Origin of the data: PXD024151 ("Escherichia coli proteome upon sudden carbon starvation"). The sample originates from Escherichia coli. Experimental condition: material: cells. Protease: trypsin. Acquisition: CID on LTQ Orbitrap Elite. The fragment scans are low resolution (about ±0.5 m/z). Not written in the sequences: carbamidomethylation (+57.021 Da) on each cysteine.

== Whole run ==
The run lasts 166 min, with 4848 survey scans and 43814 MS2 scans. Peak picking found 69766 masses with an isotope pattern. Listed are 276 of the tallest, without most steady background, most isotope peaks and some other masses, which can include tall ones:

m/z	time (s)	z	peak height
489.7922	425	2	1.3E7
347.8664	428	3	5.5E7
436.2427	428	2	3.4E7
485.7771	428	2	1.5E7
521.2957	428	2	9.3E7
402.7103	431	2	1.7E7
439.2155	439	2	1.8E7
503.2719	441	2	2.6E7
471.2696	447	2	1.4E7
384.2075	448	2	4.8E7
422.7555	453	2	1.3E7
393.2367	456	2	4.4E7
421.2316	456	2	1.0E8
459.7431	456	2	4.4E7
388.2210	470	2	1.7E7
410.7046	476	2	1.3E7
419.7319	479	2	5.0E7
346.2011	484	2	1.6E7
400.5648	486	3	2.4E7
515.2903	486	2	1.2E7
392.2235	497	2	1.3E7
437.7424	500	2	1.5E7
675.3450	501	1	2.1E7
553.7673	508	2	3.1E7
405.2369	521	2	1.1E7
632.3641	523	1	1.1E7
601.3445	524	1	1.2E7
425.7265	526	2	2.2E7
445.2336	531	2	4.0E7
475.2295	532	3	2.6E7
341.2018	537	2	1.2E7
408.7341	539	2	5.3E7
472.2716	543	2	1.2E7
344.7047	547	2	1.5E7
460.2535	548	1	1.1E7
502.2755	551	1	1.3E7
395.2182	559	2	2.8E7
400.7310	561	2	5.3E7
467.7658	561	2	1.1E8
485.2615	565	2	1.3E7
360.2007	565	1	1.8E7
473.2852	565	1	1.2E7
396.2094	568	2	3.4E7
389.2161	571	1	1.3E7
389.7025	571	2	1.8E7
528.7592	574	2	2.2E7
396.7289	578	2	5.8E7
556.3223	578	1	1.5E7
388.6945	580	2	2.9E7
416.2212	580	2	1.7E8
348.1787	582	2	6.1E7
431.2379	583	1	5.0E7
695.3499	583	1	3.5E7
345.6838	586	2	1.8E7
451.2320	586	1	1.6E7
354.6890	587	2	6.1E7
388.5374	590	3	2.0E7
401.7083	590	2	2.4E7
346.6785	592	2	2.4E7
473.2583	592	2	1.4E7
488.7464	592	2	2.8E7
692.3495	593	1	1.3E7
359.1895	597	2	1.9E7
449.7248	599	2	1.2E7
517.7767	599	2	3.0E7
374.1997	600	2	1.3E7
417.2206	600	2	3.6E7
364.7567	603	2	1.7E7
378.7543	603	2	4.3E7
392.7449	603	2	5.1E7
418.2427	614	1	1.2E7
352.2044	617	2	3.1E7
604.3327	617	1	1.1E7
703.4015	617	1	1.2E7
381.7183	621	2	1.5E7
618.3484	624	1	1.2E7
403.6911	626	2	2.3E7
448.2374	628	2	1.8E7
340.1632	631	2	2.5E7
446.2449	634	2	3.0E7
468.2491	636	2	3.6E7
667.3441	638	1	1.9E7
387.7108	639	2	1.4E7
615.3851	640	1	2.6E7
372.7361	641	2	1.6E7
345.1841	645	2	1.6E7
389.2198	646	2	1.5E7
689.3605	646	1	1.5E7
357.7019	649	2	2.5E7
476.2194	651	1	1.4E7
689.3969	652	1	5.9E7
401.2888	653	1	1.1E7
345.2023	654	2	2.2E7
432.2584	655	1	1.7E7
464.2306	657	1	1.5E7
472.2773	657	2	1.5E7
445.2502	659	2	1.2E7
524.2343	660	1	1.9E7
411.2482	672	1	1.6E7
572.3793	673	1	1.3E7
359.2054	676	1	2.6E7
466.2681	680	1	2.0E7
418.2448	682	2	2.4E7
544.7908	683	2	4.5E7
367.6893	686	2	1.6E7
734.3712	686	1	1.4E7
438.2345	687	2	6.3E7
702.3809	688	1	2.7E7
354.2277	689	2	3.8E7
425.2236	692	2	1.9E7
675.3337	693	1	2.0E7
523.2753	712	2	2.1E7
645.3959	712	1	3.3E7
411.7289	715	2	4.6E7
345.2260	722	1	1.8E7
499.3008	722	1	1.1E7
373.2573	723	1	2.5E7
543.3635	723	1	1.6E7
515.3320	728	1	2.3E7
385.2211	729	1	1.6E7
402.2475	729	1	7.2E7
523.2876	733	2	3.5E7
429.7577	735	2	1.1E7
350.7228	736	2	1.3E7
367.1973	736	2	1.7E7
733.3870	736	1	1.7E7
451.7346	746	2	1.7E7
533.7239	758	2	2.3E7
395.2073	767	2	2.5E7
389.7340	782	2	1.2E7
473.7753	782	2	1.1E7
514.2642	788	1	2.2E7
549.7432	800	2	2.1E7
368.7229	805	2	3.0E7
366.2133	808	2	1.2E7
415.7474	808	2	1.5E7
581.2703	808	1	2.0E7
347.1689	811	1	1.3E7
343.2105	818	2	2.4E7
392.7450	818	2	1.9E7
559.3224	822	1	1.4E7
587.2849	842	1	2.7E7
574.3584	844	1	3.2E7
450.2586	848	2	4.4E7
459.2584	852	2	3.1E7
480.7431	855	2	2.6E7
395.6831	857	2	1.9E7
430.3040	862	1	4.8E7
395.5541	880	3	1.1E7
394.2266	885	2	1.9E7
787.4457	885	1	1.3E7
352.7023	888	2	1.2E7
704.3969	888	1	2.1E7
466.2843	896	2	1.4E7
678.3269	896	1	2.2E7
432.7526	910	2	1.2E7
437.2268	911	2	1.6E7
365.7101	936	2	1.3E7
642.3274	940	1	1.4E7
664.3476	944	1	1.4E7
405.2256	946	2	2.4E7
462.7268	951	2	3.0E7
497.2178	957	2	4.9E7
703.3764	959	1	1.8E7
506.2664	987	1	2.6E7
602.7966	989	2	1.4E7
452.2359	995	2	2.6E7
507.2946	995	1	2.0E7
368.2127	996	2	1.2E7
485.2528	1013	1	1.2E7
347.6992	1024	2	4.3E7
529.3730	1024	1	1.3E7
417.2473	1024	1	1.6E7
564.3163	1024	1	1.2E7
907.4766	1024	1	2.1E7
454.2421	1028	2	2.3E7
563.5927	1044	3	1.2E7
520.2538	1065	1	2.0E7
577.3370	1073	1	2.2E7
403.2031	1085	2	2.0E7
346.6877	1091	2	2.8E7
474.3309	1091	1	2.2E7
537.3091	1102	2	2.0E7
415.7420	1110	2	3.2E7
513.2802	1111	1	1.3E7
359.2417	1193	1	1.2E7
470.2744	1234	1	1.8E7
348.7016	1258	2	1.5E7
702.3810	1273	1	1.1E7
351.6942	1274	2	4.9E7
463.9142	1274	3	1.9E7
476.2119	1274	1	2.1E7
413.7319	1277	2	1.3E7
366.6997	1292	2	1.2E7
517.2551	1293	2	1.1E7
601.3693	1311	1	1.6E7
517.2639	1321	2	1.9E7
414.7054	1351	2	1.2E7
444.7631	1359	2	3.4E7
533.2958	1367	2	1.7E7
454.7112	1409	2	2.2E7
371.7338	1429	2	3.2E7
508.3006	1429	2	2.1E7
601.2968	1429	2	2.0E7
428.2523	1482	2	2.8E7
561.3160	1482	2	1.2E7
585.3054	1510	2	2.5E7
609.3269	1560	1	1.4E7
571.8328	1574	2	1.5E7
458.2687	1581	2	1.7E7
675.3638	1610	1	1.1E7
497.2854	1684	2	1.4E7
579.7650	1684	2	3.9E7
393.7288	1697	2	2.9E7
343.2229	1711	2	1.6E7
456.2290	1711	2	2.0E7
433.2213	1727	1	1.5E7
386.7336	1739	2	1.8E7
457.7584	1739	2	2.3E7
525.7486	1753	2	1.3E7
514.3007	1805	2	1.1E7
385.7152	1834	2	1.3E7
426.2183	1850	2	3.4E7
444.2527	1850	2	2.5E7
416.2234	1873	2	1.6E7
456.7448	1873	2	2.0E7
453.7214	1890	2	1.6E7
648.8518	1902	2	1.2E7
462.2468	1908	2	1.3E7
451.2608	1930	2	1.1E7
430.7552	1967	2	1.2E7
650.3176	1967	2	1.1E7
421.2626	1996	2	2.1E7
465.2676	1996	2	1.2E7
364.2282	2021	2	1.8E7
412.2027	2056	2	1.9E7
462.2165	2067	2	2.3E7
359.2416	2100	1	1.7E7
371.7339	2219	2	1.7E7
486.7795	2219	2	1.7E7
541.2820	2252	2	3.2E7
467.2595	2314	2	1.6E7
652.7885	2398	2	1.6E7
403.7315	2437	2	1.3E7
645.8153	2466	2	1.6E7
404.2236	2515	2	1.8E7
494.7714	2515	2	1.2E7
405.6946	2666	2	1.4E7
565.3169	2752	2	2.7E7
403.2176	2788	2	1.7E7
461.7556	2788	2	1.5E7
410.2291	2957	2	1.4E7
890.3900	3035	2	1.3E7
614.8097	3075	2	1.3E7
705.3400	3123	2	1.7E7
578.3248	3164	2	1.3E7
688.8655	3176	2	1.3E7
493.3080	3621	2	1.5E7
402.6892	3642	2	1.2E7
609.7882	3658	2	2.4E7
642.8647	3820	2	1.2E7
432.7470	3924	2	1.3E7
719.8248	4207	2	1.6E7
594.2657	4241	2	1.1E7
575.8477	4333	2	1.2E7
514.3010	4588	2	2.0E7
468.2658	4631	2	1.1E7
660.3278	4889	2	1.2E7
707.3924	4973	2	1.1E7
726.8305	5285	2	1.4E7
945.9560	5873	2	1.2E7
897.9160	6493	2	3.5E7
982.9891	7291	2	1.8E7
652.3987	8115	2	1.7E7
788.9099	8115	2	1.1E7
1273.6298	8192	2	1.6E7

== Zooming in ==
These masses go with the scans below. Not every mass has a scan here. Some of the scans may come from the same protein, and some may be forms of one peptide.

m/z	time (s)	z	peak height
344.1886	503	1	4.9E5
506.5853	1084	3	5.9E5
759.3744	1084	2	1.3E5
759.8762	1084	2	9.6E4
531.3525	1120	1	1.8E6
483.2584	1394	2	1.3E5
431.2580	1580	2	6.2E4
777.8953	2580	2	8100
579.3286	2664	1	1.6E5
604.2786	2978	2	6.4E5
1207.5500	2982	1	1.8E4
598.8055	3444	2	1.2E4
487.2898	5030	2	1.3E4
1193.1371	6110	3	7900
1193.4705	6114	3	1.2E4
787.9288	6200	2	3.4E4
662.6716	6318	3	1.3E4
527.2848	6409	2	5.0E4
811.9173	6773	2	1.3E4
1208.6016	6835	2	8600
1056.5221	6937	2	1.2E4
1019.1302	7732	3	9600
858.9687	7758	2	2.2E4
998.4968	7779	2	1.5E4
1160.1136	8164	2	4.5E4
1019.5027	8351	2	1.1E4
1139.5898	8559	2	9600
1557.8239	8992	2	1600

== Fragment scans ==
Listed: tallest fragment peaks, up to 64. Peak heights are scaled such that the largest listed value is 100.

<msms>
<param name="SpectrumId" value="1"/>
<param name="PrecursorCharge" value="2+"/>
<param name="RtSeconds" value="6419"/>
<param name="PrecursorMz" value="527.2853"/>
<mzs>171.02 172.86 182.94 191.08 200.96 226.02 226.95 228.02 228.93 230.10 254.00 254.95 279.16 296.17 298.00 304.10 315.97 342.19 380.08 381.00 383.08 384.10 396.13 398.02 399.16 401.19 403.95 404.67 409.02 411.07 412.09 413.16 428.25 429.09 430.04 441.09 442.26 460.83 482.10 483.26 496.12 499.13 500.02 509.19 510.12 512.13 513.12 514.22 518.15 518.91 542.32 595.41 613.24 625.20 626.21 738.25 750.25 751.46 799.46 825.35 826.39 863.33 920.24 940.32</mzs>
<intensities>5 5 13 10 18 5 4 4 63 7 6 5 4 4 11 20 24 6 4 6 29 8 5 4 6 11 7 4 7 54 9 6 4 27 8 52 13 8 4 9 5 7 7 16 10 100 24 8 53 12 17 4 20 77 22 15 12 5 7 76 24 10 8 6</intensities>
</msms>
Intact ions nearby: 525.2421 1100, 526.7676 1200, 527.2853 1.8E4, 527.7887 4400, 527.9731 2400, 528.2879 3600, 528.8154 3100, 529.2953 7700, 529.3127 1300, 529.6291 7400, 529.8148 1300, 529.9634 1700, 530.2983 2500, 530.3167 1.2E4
Assignment: LDSLLAHLGD, 0.99
Matched peaks: 172.86 (y2-H2O), 191.08 (y2), 200.96 (a2), 228.93 (b2), 298.00 (b3-H2O), 304.10 (y3), 315.97 (b3), 401.19 (a4), 411.07 (b4-H2O), 412.09 (b4-H2O M+1), 429.09 (b4), 430.04 (b4 M+1), 441.09 (y4), 442.26 (y4 M+1), 512.13 (y5), 513.12 (y5 M+1), 518.15 (p-H2O++), 542.32 (b5), 613.24 (b6), 625.20 (y6), 626.21 (y6 M+1), 738.25 (y7), 750.25 (b7), 825.35 (y8), 826.39 (y8 M+1), 863.33 (b8), 940.32 (y9)

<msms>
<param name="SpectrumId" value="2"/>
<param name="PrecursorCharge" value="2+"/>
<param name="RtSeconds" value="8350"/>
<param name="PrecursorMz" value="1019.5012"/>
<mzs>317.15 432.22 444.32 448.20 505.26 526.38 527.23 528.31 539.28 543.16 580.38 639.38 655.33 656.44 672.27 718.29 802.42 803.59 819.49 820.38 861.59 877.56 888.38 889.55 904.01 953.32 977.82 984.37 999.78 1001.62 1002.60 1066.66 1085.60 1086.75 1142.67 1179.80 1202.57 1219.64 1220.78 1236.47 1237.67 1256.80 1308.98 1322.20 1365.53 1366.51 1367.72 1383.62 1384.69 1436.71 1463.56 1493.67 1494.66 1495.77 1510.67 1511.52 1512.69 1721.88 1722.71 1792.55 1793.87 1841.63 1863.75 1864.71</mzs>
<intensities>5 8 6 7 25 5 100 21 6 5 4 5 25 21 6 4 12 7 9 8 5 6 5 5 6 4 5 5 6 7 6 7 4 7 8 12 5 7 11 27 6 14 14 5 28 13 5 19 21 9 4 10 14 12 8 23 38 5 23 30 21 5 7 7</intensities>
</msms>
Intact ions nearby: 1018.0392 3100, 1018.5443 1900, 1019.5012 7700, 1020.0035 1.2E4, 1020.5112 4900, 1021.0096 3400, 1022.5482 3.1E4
Assignment: [Acetyl]-SNLSLDFSDNTFQPLAAR, 0.99
Matched peaks: 317.15 (y3), 444.32 (b4), 527.23 (y5), 528.31 (y5 M+1), 539.28 (b5-H2O), 655.33 (y6 or b6-NH3), 672.27 (b6), 802.42 (y7), 803.59 (y7 M+1), 819.49 (b7), 888.38 (b8-H2O), 1202.57 (y11-NH3), 1236.47 (b11), 1365.53 (b12-H2O), 1383.62 (b12), 1463.56 (y13-H2O), 1493.67 (b13-H2O), 1494.66 (b13-NH3), 1495.77 (b13-NH3 M+1), 1511.52 (b13), 1721.88 (b15), 1792.55 (b16), 1863.75 (b17), 1864.71 (b17 M+1)

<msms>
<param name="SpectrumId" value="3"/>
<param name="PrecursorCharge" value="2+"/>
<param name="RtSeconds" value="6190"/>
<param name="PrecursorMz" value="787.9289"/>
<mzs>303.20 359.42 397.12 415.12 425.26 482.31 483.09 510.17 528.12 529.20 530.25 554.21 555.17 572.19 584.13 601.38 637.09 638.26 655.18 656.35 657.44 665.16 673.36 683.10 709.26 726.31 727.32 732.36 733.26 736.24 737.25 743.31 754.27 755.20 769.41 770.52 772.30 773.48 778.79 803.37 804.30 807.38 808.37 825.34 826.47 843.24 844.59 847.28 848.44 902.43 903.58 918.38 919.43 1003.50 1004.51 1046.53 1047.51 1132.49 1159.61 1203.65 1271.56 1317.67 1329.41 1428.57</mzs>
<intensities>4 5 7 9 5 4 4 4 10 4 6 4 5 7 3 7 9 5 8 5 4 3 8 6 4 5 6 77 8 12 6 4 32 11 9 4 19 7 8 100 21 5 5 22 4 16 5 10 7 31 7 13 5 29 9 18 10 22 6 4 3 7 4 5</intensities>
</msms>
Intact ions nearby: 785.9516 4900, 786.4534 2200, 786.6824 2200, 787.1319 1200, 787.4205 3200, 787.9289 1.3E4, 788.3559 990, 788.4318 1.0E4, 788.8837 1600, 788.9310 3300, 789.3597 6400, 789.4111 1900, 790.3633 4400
Assignment: ASVNAETVAPEFIVK, 0.99
Matched peaks: 415.12 (a5), 425.26 (b5-H2O), 554.21 (b6-H2O), 555.17 (b6-NH3), 572.19 (b6), 655.18 (b7-H2O), 673.36 (b7), 732.36 (y6), 733.26 (y6 M+1), 754.27 (b8-H2O), 755.20 (b8-H2O M+1), 772.30 (b8), 773.48 (b8 M+1), 778.79 (p-H2O++), 803.37 (y7), 804.30 (y7 M+1), 825.34 (b9-H2O), 826.47 (b9-H2O M+1), 843.24 (b9), 902.43 (y8), 903.58 (y8 M+1), 1003.50 (y9), 1004.51 (y9 M+1), 1132.49 (y10), 1203.65 (y11), 1317.67 (y12), 1428.57 (b14)

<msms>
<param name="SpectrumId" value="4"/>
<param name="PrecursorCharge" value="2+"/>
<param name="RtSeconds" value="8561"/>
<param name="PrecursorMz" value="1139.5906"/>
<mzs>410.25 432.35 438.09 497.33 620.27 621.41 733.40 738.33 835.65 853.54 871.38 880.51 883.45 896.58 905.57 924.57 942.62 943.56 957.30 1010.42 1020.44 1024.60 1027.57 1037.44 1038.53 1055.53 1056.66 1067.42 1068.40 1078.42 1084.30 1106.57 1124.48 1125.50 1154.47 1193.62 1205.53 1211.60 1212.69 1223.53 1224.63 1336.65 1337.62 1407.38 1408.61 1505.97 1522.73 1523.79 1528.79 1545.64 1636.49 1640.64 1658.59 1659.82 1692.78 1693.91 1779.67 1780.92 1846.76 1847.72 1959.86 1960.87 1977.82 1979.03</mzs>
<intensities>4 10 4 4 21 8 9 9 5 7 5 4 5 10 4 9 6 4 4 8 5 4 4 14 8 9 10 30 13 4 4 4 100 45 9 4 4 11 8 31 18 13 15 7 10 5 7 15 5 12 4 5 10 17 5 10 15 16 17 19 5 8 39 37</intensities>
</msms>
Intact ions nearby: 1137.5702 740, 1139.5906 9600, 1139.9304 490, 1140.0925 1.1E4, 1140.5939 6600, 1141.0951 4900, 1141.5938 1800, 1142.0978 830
Assignment: ASLAGVSGLDALVGGNYIGMMPGK, 0.99
Matched peaks: 432.35 (y4), 620.27 (y6), 621.41 (y6 M+1), 733.40 (y7), 738.33 (b9-H2O), 853.54 (b10-H2O), 871.38 (b10), 896.58 (y8), 924.57 (b11-H2O), 942.62 (b11), 943.56 (b11 M+1), 1010.42 (y9), 1027.57 (a12), 1037.44 (b12-H2O), 1038.53 (b12-H2O M+1), 1055.53 (b12), 1067.42 (y10), 1068.40 (y10 M+1), 1106.57 (y11-H2O), 1124.48 (y11), 1125.50 (y11 M+1), 1154.47 (b13), 1193.62 (b14-H2O), 1205.53 (y12-H2O), 1211.60 (b14), 1212.69 (b14 M+1), 1223.53 (y12), 1224.63 (y12 M+1), 1336.65 (y13), 1522.73 (y15), 1528.79 (b17-NH3), 1545.64 (b17), 1640.64 (b18-H2O), 1658.59 (b18), 1692.78 (y17), 1779.67 (y18), 1846.76 (b20), 1847.72 (b20 M+1), 1959.86 (b21-H2O), 1960.87 (b21-NH3), 1977.82 (b21)

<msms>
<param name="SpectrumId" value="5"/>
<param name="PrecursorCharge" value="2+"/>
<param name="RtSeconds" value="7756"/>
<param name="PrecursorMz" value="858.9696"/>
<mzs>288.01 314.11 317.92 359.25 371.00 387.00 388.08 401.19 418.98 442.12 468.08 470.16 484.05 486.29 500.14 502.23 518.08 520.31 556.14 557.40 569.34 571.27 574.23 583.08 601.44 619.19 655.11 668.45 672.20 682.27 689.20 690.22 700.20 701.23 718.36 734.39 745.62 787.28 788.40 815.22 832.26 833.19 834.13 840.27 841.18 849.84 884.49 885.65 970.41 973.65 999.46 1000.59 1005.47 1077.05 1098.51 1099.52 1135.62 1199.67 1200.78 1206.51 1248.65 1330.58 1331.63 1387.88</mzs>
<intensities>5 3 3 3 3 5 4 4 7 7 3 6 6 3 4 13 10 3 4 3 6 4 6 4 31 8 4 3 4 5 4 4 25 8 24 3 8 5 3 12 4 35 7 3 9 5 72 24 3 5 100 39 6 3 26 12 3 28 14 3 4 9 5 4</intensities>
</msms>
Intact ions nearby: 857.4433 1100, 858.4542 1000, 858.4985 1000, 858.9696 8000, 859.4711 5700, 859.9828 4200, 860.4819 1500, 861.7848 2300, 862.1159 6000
Assignment: VTGEMTVDPSVVTLLR, 0.99
Matched peaks: 288.01 (y2), 387.00 (b4), 401.19 (y3), 502.23 (y4), 518.08 (b5), 601.44 (y5), 619.19 (b6), 682.27 (y6-H2O), 690.22 (a7), 700.20 (b7-H2O), 718.36 (b7), 787.28 (y7), 788.40 (y7 M+1), 815.22 (b8-H2O), 833.19 (b8), 834.13 (b8 M+1), 849.84 (p-H2O++), 884.49 (y8), 885.65 (y8 M+1), 999.46 (y9), 1000.59 (y9 M+1), 1098.51 (y10), 1099.52 (y10 M+1), 1199.67 (y11), 1200.78 (y11 M+1), 1330.58 (y12), 1331.63 (y12 M+1)

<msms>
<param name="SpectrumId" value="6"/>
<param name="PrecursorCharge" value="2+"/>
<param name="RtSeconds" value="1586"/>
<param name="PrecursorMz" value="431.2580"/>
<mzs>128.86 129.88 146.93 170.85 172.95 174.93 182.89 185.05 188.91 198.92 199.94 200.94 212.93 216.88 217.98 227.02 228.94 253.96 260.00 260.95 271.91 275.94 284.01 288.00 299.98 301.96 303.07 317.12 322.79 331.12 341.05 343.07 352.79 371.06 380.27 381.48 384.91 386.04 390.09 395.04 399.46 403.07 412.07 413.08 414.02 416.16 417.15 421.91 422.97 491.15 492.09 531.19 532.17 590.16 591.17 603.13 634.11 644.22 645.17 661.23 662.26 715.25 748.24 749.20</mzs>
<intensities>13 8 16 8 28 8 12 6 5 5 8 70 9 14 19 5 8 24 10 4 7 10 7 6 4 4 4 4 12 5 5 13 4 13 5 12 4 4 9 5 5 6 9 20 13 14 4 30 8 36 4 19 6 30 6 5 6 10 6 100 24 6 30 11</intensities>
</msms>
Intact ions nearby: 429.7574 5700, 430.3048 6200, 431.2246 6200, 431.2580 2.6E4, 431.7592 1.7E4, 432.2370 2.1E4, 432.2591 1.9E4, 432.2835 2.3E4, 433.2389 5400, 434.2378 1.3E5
Assignment: ISAVTSGVK, 0.99
Matched peaks: 128.86 (y1-H2O), 146.93 (y1), 172.95 (a2), 182.89 (b2-H2O), 200.94 (b2), 253.96 (b3-H2O), 271.91 (b3), 303.07 (y3), 343.07 (a4), 371.06 (b4), 390.09 (y4), 491.15 (y5), 492.09 (y5 M+1), 531.19 (a6), 590.16 (y6), 591.17 (y6 M+1), 644.22 (y7-NH3), 661.23 (y7), 662.26 (y7 M+1), 715.25 (b8), 748.24 (y8), 749.20 (y8 M+1)

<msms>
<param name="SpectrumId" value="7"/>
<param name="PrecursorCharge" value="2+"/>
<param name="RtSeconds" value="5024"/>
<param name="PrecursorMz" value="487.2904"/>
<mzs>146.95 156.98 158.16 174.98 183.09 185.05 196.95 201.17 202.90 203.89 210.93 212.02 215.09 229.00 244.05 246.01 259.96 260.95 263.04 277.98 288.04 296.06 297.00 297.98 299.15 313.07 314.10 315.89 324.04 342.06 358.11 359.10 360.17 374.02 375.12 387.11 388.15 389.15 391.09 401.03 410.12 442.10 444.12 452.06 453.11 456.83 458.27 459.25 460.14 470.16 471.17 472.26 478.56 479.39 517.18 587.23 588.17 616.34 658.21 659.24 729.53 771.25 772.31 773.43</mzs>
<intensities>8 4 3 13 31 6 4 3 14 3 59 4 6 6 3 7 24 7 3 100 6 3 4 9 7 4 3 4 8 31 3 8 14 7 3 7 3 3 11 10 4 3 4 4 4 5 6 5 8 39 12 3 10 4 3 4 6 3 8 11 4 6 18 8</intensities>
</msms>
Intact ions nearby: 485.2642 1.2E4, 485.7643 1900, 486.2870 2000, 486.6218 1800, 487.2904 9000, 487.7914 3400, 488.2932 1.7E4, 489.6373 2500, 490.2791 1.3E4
Assignment: TTLAEVIAR, 0.99
Matched peaks: 156.98 (y1-H2O), 174.98 (y1 or a2), 185.05 (b2-H2O), 202.90 (b2), 229.00 (y2-NH3), 246.01 (y2), 288.04 (a3), 297.98 (b3-H2O), 342.06 (y3-NH3), 359.10 (y3), 387.11 (b4), 458.27 (y4), 658.21 (y6)

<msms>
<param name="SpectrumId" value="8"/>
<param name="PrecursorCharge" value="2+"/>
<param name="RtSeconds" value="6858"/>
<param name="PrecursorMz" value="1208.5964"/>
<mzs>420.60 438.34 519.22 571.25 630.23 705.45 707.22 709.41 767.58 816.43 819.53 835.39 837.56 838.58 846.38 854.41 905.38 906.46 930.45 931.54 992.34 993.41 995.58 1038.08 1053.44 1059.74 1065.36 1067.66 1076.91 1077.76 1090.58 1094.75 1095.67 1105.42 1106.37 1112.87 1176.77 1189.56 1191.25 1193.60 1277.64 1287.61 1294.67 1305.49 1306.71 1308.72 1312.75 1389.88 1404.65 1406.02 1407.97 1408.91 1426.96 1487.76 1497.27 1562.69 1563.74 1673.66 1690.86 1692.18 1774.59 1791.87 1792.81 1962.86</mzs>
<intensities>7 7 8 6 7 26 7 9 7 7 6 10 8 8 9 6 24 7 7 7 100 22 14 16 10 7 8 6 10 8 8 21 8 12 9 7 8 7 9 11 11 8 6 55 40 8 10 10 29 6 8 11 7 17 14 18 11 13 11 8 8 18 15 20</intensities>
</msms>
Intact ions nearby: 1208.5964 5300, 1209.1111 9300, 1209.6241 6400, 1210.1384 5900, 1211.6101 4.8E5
Assignment: [Gln->pyro-Glu]-QVTTPEQYPLSVNGVVTACNQK, 0.90
Matched peaks: 767.58 (b7), 816.43 (y15-H2O++), 930.45 (b8), 1053.44 (y19++), 1090.58 (y10), 1094.75 (y20-H2O++), 1189.56 (y11), 1308.72 (b12-H2O), 1389.88 (y13)

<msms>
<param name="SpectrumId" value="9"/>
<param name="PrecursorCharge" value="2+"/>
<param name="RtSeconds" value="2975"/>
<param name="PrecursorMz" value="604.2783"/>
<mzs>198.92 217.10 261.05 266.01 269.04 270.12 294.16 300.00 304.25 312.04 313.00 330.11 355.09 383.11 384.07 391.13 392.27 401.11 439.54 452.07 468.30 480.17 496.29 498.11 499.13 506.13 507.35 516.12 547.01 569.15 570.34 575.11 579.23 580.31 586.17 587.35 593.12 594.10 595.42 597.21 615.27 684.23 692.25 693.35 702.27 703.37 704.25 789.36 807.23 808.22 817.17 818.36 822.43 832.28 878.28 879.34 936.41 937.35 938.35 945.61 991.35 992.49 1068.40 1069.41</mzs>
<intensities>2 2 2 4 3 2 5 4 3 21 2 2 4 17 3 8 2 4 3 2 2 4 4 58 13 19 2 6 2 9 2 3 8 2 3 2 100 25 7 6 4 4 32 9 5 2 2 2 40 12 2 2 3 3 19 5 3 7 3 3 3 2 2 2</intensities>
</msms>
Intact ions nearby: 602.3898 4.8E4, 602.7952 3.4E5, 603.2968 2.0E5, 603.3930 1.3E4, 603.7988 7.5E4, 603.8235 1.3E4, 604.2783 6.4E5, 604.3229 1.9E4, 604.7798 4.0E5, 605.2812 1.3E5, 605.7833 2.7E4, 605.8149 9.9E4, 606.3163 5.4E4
Assignment: ESLADVSDSER, 0.99
Matched peaks: 198.92 (b2-H2O), 312.04 (b3-H2O), 330.11 (b3), 383.11 (b4-H2O), 391.13 (y3), 392.27 (y3 M+1), 401.11 (b4), 496.29 (y9++), 498.11 (b5-H2O), 499.13 (b5-H2O M+1), 506.13 (y4), 516.12 (b5), 575.11 (y5-H2O), 593.12 (y5), 594.10 (y5 M+1), 597.21 (b6-H2O), 615.27 (b6), 684.23 (b7-H2O), 692.25 (y6), 693.35 (y6 M+1), 702.27 (b7), 703.37 (b7 M+1), 807.23 (y7), 808.22 (y7 M+1), 817.17 (b8), 878.28 (y8), 879.34 (y8 M+1), 991.35 (y9), 992.49 (y9 M+1)

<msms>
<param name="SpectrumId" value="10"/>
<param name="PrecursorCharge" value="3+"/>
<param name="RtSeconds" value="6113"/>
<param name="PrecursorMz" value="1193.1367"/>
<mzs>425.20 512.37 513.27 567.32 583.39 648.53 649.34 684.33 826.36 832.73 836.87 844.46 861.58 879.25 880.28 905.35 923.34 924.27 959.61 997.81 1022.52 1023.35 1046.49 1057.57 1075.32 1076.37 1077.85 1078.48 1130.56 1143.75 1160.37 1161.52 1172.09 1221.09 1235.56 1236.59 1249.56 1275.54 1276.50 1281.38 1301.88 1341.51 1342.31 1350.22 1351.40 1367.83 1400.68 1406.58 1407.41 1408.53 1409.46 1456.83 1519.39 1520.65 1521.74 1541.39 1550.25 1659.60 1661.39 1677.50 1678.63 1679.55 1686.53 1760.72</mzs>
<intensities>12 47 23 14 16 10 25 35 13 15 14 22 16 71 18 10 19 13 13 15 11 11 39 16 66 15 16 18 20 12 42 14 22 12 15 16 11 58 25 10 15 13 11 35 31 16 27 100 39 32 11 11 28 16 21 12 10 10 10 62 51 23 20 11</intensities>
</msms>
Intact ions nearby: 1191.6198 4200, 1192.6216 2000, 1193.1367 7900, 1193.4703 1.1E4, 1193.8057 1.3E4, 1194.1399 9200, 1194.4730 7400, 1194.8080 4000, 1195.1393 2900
Assignment: SKCSADETPVCCCMDVGTIMDNSDCTASYSR, 0.99
Matched peaks: 425.20 (y3), 512.37 (y4), 583.39 (y5), 649.34 (b6), 684.33 (y6), 826.36 (y7-H2O), 844.46 (y7), 879.25 (b8), 880.28 (b8 M+1), 1046.49 (y9), 1057.57 (b10-H2O), 1075.32 (b10), 1076.37 (b10 M+1), 1160.37 (y10), 1161.52 (y10 M+1), 1172.09 (y20++), 1235.56 (b11), 1275.54 (y11), 1276.50 (y11 M+1), 1350.22 (y23++), 1367.83 (b24++), 1400.68 (y24++), 1406.58 (y12), 1407.41 (y12 M+1), 1519.39 (y13), 1677.50 (y15), 1678.63 (y15 M+1), 1686.53 (b14)

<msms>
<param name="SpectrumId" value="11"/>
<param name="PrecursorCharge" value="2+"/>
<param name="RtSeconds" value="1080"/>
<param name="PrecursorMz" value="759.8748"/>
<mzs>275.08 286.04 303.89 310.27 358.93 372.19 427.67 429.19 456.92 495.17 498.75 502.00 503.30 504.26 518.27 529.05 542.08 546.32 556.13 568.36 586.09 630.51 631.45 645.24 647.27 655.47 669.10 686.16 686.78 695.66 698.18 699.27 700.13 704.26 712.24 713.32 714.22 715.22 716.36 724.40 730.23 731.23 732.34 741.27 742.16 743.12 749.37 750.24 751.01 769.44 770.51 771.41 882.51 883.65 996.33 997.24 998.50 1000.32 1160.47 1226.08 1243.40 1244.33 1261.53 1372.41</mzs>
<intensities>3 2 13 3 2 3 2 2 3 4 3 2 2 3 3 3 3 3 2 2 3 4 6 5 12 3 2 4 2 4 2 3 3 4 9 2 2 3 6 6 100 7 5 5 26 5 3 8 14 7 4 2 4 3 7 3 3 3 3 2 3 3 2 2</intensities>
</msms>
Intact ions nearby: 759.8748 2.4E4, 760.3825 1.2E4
Assignment: AGETYNIGGHNEKK at M+1, 0.95
Matched peaks: 275.08 (y2), 358.93 (b4), 498.75 (y9++), 518.27 (y4), 712.24 (y6), 713.32 (y6 M+1), 749.37 (b7), 750.24 (p-H2O++), 882.51 (y8), 883.65 (y8 M+1), 996.33 (y9), 997.24 (y9 M+1), 1000.32 (b10)

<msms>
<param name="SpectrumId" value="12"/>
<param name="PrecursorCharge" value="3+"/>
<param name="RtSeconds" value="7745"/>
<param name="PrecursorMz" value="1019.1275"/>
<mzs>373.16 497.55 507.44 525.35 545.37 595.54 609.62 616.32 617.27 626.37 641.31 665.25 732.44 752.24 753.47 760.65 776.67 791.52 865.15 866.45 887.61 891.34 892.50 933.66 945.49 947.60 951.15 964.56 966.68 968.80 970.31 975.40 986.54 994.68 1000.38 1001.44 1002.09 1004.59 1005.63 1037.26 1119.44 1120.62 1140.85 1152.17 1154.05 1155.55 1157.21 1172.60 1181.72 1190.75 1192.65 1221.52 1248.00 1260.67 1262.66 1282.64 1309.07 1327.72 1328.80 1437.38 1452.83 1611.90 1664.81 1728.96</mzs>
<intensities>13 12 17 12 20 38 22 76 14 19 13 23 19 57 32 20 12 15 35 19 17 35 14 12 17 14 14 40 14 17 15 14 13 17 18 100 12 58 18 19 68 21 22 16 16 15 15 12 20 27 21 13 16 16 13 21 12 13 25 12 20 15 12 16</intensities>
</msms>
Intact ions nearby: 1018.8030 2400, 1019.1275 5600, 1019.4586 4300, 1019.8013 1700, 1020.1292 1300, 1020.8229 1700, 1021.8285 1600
Assignment: ESLADVSDSER[Deamidated]YVFEHADICDAPAMAR, 0.20; or ESLADVSDSERYVFEHADICDAPAMAR at M+1, 0.15; or anything else, 0.65
Either deamidation, or the instrument picked a heavier isotope.
Matched peaks (first sequence): 545.37 (y5), 616.32 (y6), 617.27 (y6 M+1), 791.52 (b14-H2O++), 865.15 (b15++), 891.34 (y8), 892.50 (y8 M+1), 933.66 (b16++ or y16++), 986.54 (y9-H2O), 1004.59 (y9), 1005.63 (y9 M+1), 1119.44 (y10), 1120.62 (y10 M+1), 1154.05 (b20-H2O++), 1172.60 (b11-H2O or y11-H2O), 1190.75 (y11 or b11), 1221.52 (y21++), 1327.72 (y12), 1452.83 (b13), 1728.96 (b15)

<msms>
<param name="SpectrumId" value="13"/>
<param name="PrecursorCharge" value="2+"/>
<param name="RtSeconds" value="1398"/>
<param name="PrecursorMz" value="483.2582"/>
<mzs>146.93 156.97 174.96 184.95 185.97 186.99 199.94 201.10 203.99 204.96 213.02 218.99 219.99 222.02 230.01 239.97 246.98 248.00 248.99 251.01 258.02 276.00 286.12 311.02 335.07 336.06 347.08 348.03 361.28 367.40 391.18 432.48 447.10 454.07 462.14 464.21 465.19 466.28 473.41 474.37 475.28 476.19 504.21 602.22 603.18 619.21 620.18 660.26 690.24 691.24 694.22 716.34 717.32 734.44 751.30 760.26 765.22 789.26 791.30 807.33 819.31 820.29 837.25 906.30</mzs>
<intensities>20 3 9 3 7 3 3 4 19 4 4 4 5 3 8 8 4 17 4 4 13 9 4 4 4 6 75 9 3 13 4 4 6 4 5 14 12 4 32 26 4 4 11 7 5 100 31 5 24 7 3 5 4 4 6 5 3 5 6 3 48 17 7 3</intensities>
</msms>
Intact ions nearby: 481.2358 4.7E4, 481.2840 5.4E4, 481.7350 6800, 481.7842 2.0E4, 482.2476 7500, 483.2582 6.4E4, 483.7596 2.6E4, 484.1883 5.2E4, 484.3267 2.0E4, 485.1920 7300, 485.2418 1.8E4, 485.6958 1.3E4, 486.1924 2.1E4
Assignment: RYAIDAEK, 0.99
Matched peaks: 146.93 (y1), 258.02 (y2-H2O), 276.00 (y2), 347.08 (y3), 391.18 (b3), 462.14 (y4), 476.19 (a4), 504.21 (b4), 602.22 (b5-NH3), 619.21 (b5), 620.18 (b5 M+1), 690.24 (b6), 691.24 (b6 M+1), 819.31 (b7), 820.29 (b7 M+1)

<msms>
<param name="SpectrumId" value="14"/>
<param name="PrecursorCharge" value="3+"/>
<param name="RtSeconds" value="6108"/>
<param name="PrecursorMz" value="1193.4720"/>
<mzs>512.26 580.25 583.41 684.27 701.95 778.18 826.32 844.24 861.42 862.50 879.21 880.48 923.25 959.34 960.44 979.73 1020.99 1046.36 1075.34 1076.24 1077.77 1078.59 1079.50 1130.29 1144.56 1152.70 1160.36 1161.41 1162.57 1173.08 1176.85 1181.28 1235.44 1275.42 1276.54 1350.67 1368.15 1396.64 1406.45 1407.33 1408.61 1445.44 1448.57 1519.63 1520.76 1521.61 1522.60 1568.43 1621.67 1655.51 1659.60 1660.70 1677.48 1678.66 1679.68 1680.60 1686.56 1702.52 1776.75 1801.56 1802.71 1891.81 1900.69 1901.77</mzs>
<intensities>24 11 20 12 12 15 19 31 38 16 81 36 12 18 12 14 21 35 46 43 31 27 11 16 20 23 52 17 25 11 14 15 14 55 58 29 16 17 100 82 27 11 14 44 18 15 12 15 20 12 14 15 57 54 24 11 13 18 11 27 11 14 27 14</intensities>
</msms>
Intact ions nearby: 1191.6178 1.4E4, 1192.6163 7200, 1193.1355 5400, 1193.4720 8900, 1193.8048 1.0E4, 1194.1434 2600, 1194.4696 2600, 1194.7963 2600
Assignment: SKCSADETPVCCCMDVGTIMDNSDCTASYSR at M+1, 0.85; or anything else, 0.15
Matched peaks: 512.26 (y4), 583.41 (y5), 684.27 (y6), 778.18 (b7 or b13++), 826.32 (y7-H2O), 844.24 (y7), 879.21 (b8), 959.34 (y8), 960.44 (y8 M+1), 979.73 (b17++), 1020.99 (b18-H2O++), 1046.36 (y9), 1075.34 (b10), 1160.36 (y10), 1161.41 (y10 M+1), 1235.44 (b11), 1275.42 (y11), 1406.45 (y12), 1407.33 (y12 M+1), 1519.63 (y13), 1520.76 (y13 M+1), 1677.48 (y15), 1678.66 (y15 M+1), 1686.56 (b14), 1702.52 (b30++), 1776.75 (y16), 1801.56 (b15), 1802.71 (b15 M+1), 1891.81 (y17), 1900.69 (b16), 1901.77 (b16 M+1)

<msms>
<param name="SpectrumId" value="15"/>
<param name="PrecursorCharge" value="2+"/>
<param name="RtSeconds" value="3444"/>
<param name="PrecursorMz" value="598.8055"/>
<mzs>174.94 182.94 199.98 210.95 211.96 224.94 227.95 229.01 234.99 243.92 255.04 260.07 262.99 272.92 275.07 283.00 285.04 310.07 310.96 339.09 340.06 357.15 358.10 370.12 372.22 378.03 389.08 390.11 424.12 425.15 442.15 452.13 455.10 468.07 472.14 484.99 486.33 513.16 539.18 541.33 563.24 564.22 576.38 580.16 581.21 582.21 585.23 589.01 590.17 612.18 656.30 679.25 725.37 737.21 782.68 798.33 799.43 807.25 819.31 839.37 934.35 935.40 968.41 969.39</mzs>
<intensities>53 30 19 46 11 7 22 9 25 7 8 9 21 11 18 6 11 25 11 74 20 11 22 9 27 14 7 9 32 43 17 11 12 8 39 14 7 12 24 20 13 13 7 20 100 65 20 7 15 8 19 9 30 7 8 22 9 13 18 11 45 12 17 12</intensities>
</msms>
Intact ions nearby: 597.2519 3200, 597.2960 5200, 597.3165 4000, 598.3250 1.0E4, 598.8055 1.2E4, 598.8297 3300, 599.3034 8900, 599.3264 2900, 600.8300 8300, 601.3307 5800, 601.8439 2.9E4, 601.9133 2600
Assignment: VYDYAINPNK, 0.99
Matched peaks: 234.99 (a2), 243.92 (y2-NH3), 262.99 (b2), 358.10 (y3), 378.03 (b3), 455.10 (y4-NH3), 472.14 (y4), 513.16 (a4), 585.23 (y5), 612.18 (b5), 656.30 (y6), 725.37 (b6), 819.31 (y7), 839.37 (b7), 934.35 (y8), 935.40 (y8 M+1)

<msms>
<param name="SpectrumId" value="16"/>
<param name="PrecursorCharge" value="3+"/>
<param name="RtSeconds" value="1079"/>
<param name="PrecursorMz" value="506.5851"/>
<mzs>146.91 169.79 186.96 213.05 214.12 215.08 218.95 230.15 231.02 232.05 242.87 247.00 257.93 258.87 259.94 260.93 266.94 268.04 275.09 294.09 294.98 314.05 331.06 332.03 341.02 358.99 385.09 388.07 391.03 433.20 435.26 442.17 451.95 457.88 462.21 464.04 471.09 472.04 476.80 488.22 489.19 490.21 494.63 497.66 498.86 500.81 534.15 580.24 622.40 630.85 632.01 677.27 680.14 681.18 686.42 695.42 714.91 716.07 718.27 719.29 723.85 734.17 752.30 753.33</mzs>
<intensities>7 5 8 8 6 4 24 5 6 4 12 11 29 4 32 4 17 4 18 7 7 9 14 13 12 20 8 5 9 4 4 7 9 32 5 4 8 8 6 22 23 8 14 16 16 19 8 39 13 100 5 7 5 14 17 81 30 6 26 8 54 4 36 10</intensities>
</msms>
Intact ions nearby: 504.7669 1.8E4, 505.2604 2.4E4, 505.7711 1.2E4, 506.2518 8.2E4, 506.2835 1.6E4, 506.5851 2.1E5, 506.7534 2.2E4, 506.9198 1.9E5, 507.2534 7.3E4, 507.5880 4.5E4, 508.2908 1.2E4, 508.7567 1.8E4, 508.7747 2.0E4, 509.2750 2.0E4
Assignment: AGETYNIGGHNEKK, 0.99
Matched peaks: 146.91 (y1), 257.93 (b3), 259.94 (y4++), 275.09 (y2), 331.06 (a4), 341.02 (b4-H2O), 358.99 (b4), 385.09 (y7++), 457.88 (b13+++), 580.24 (y10++), 630.85 (y11++), 686.42 (b13++ or y12-H2O++), 695.42 (y12++), 723.85 (y13++)

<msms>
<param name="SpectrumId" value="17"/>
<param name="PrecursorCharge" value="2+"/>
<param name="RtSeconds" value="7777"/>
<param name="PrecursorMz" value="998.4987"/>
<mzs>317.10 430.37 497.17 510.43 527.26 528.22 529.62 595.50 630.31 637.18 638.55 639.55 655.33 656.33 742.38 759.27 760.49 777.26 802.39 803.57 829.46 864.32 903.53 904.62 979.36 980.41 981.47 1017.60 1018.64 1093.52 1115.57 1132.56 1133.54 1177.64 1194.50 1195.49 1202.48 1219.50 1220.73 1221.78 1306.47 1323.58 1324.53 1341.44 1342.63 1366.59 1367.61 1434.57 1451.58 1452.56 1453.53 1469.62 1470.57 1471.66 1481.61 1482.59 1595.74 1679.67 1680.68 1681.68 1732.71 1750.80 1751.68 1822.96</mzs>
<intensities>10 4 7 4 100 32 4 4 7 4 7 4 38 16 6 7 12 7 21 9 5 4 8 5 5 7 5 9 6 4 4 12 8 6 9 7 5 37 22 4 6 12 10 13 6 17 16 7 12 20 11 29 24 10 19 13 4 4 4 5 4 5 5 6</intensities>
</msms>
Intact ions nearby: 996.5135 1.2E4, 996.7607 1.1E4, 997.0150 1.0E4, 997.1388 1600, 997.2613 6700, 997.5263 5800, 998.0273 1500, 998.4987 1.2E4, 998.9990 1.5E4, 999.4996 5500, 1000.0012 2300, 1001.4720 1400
Relative to scan 2, this peptide measures about 42.01 Da lighter. Shared peaks include that scan's y3, y5 and y7. Moved by the same mass: scan 2's b6 to 630.31, b7 to 777.26, b11 to 1194.50, b12 to 1341.44, b13 to 1469.62.
Assignment: SNLSLDFSDNTFQPLAAR, 0.99
Matched peaks: 317.10 (y3), 430.37 (y4), 497.17 (b5-H2O), 527.26 (y5), 528.22 (y5 M+1), 630.31 (b6), 655.33 (y6), 656.33 (y6 M+1), 759.27 (b7-H2O), 777.26 (b7), 802.39 (y7), 803.57 (y7 M+1), 864.32 (b8), 903.53 (y8), 904.62 (y8 M+1), 979.36 (b9), 1017.60 (y9), 1018.64 (y9 M+1), 1093.52 (b10), 1115.57 (y10-NH3), 1132.56 (y10), 1133.54 (y10 M+1), 1194.50 (b11), 1195.49 (b11 M+1), 1202.48 (y11-NH3), 1219.50 (y11), 1323.58 (b12-H2O), 1341.44 (b12), 1342.63 (b12 M+1), 1366.59 (y12), 1367.61 (y12 M+1), 1451.58 (b13-H2O), 1452.56 (b13-NH3), 1453.53 (b13-NH3 M+1), 1469.62 (b13), 1470.57 (b13 M+1), 1481.61 (y13), 1482.59 (y13 M+1), 1679.67 (b15), 1680.68 (b15 M+1), 1681.68 (y15), 1732.71 (b16-H2O), 1750.80 (b16), 1751.68 (b16 M+1)

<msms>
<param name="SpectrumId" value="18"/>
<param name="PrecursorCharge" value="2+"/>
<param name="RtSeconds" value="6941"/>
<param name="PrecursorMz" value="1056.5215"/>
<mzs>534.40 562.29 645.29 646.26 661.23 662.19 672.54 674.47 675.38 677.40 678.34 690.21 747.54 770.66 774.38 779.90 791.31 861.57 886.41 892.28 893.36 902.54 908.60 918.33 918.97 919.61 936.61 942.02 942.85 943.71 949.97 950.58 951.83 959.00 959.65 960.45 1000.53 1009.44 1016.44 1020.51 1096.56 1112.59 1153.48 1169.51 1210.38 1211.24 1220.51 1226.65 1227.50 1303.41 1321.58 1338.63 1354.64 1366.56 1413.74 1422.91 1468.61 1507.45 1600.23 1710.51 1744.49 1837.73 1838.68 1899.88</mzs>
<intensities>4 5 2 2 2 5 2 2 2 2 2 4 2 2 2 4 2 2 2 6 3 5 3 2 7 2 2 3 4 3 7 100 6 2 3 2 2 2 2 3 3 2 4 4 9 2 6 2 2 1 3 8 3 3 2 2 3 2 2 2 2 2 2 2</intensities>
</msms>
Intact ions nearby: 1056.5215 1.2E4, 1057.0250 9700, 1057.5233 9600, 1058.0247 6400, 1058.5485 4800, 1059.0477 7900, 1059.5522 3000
Assignment: VIPGFM[Oxidation]IQGGGFTEQMQQK, 0.99
Matched peaks: 534.40 (y4), 645.29 (y5-NH3), 661.23 (b6), 662.19 (y5), 791.31 (y6), 892.28 (y7), 893.36 (y7 M+1), 902.54 (b8), 950.58 (y17++), 959.65 (b9), 960.45 (b9 M+1), 1016.44 (b10), 1096.56 (y9), 1153.48 (y10), 1210.38 (y11), 1211.24 (y11 M+1), 1220.51 (b12), 1338.63 (y12)

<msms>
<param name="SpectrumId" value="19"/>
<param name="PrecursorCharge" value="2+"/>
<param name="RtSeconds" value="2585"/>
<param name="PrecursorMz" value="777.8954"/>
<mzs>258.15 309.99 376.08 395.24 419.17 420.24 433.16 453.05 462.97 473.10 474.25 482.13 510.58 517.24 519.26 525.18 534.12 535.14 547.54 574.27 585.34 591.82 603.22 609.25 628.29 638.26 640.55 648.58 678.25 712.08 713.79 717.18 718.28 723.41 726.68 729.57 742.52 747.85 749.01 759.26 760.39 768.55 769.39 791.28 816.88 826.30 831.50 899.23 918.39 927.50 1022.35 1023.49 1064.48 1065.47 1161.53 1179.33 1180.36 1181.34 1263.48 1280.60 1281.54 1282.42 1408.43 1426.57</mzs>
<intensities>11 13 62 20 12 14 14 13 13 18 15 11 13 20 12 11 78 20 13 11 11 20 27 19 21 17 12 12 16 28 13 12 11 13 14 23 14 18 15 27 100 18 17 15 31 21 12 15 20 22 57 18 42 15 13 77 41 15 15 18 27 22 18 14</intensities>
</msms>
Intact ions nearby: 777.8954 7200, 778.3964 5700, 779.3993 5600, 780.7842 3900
Assignment: RVGSVETSTFDTQK, 0.99
Matched peaks: 258.15 (y2-NH3), 376.08 (y3), 473.10 (y4-H2O), 482.13 (b5-NH3), 628.29 (b6), 638.26 (y5), 826.30 (y7), 927.50 (y8), 1064.48 (b10), 1065.47 (b10 M+1), 1161.53 (b11-H2O), 1179.33 (b11), 1180.36 (b11 M+1), 1263.48 (b12-NH3), 1280.60 (b12), 1281.54 (y12-H2O), 1282.42 (y12-H2O M+1), 1408.43 (b13)

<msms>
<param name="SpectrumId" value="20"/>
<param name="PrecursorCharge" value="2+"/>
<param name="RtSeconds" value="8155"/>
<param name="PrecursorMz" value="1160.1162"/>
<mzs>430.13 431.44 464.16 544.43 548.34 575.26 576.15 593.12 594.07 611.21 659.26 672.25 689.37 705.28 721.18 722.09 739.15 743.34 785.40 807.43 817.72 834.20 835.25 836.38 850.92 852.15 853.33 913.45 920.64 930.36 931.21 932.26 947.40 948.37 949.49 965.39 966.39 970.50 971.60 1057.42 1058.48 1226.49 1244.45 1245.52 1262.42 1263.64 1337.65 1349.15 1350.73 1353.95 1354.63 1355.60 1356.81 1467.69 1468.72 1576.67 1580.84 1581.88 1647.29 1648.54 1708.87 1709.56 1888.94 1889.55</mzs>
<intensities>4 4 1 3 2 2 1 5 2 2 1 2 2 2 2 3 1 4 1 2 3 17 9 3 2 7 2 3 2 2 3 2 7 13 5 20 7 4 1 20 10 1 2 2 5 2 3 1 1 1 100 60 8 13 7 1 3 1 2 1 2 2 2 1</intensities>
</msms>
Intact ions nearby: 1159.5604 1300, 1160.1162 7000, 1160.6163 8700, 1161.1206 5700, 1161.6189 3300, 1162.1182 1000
Assignment: EFNGYQIIPTVSGGLAQIQQR, 0.99
Matched peaks: 430.13 (b4-H2O), 544.43 (y4), 593.12 (b5-H2O), 672.25 (y5), 722.09 (b6-NH3), 743.34 (y6), 834.20 (b7-H2O), 852.15 (b7), 853.33 (b7 M+1), 913.45 (y8), 947.40 (b8-H2O), 948.37 (b8-NH3), 949.49 (b8-NH3 M+1), 965.39 (b8), 966.39 (b8 M+1), 970.50 (y9), 971.60 (y9 M+1), 1057.42 (y10), 1058.48 (y10 M+1), 1244.45 (b11-H2O), 1262.42 (b11), 1337.65 (y13-NH3), 1354.63 (y13), 1355.60 (y13 M+1), 1467.69 (y14), 1468.72 (y14 M+1), 1580.84 (y15), 1581.88 (y15 M+1), 1888.94 (b18)

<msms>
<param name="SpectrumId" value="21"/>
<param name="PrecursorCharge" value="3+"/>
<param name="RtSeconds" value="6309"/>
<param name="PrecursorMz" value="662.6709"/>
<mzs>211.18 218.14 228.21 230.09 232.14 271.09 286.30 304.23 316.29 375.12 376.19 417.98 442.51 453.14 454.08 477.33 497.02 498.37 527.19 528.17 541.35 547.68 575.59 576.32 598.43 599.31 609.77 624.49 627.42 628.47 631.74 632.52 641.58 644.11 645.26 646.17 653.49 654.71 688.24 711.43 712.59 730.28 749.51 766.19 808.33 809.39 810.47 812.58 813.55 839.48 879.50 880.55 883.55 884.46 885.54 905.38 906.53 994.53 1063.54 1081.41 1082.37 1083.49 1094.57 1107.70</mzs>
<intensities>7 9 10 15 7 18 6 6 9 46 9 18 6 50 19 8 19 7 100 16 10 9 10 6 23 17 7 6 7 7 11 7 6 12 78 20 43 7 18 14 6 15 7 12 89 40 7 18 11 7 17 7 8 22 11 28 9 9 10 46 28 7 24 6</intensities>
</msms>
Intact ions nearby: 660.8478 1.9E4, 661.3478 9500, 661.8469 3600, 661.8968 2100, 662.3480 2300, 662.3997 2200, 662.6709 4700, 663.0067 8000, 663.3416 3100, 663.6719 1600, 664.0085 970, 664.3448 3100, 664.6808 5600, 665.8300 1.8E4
Assignment: MDKYDLLDSPPLAPPDAK, 0.99
Matched peaks: 218.14 (y2), 375.12 (b3), 376.19 (b3 M+1), 453.14 (y9++), 497.02 (y10++), 527.19 (y5), 528.17 (y5 M+1), 541.35 (b9++), 598.43 (y6), 653.49 (b5), 711.43 (y7), 712.59 (y7 M+1), 730.28 (b13++), 766.19 (b6), 808.33 (y8), 809.39 (y8 M+1), 879.50 (b7), 880.55 (b7 M+1), 905.38 (y9), 906.53 (y9 M+1), 994.53 (b8), 1081.41 (b9), 1082.37 (b9 M+1), 1107.70 (y11)

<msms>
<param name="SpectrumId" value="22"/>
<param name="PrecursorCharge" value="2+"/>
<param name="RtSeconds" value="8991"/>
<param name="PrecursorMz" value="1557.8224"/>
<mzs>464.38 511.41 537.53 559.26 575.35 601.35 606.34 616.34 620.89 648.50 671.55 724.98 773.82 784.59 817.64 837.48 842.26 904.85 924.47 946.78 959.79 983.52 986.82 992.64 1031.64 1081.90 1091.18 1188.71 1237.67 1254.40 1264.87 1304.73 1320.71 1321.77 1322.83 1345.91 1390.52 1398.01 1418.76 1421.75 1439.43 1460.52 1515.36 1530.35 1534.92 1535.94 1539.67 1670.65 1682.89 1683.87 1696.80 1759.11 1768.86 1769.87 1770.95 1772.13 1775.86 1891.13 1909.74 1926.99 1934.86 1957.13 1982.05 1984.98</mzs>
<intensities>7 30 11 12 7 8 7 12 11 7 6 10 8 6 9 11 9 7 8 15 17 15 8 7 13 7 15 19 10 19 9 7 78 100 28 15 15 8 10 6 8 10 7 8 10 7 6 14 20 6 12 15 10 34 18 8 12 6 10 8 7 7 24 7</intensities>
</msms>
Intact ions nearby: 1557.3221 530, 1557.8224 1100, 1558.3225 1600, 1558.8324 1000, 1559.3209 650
Assignment: VEMGSLTTLLSGGVSFDVPEGLDLGQPVAPK at M+1, 0.65; or anything else, 0.35
Matched peaks: 511.41 (y5), 924.47 (y9), 1320.71 (y13), 1345.91 (b14), 1534.92 (y15), 1535.94 (y15 M+1), 1768.86 (y17), 1775.86 (b18-H2O), 1891.13 (b19), 1982.05 (y20)

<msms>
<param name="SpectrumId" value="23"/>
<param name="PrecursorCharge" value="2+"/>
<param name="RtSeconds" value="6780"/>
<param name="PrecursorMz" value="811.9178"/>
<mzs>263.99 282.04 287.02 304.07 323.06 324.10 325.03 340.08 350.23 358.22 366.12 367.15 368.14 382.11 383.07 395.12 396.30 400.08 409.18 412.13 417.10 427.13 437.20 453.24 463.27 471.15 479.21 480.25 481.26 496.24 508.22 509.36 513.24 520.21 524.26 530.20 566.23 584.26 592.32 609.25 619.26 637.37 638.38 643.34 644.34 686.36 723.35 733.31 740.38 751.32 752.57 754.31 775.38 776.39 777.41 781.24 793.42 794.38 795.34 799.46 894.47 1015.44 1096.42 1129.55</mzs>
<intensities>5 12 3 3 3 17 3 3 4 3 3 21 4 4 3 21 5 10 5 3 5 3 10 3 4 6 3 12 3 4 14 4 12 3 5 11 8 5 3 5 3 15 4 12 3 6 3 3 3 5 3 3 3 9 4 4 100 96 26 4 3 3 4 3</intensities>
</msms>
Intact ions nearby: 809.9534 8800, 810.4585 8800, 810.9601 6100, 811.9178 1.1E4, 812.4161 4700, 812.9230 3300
Assignment: YSGWNSELGQQILK, 0.50; or DNNHEQIELLNKR, 0.10; or anything else, 0.40
The evidence is split between these peptides.
Matched peaks (first sequence): 400.08 (y7++), 508.22 (y9++), 686.36 (y6), 799.46 (y7), 1015.44 (y9), 1129.55 (y10)

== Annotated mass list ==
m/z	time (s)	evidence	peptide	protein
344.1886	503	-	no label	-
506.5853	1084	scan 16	AGETYNIGGHNEKK	rfbB
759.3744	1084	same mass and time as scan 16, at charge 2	AGETYNIGGHNEKK	rfbB
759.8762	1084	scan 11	AGETYNIGGHNEKK at M+1	rfbB
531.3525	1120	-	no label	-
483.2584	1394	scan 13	RYAIDAEK	rfbB
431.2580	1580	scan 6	ISAVTSGVK	rarA
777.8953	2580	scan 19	RVGSVETSTFDTQK	pqiB
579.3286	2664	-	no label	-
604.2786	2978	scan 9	ESLADVSDSER	rfbB
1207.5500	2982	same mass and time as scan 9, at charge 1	ESLADVSDSER	rfbB
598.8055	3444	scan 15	VYDYAINPNK	letB
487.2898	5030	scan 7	TTLAEVIAR	rarA
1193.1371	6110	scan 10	SKCSADETPVCCCMDVGTIMDNSDCTASYSR	yfcZ
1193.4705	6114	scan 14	SKCSADETPVCCCMDVGTIMDNSDCTASYSR at M+1	yfcZ
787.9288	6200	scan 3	ASVNAETVAPEFIVK	mqsA
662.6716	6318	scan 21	MDKYDLLDSPPLAPPDAK	pqiB
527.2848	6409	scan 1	LDSLLAHLGD	yceH
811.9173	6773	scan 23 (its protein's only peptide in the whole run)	YSGWNSELGQQILK (uncertain)	xylA, if the peptide is right (rests on one peptide)
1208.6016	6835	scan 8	[Gln->pyro-Glu]-QVTTPEQYPLSVNGVVTACNQK	yceH
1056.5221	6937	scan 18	VIPGFM[Oxidation]IQGGGFTEQMQQK	ppiA
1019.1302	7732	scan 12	ESLADVSDSER[Deamidated]YVFEHADICDAPAMAR (only a guess)	rfbB, if the peptide is right
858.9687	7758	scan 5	VTGEMTVDPSVVTLLR	letB
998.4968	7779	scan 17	SNLSLDFSDNTFQPLAAR	rarA
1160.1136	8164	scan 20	EFNGYQIIPTVSGGLAQIQQR	pqiB
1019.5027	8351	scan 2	[Acetyl]-SNLSLDFSDNTFQPLAAR	rarA
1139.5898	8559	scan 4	ASLAGVSGLDALVGGNYIGMMPGK	letB
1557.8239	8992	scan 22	VEMGSLTTLLSGGVSFDVPEGLDLGQPVAPK at M+1 (uncertain)	pqiB, if the peptide is right

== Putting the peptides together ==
- Scans 1 and 8: 2 peptides of UPF0502 protein YceH (yceH, Q8X8M9). These scans cover residues 20-41 and 206-215 of its 215 residues.
- Scans 2, 6, 7 and 17: 3 peptides of Replication-associated recombination protein A (rarA, P0AAZ6). These scans cover residues 2-19, 64-72 and 81-89 of its 447 residues.
- Scans 4, 5 and 15: 3 peptides of Lipophilic envelope-spanning tunnel protein B (letB, P76272). These scans cover residues 115-138, 189-198 and 321-336 of its 877 residues.
- Scans 9, 11, 13 and 16: 3 peptides of dTDP-glucose 4,6-dehydratase 1 (rfbB, P37759). These scans cover residues 41-51, 252-265 and 303-310 of its 361 residues. Scan 12 may belong here too.
- Scans 19, 20 and 21: 3 peptides of Intermembrane transport protein PqiB (pqiB, P43671). These scans cover residues 139-156, 182-195 and 400-420 of its 546 residues. Scan 22 may belong here too.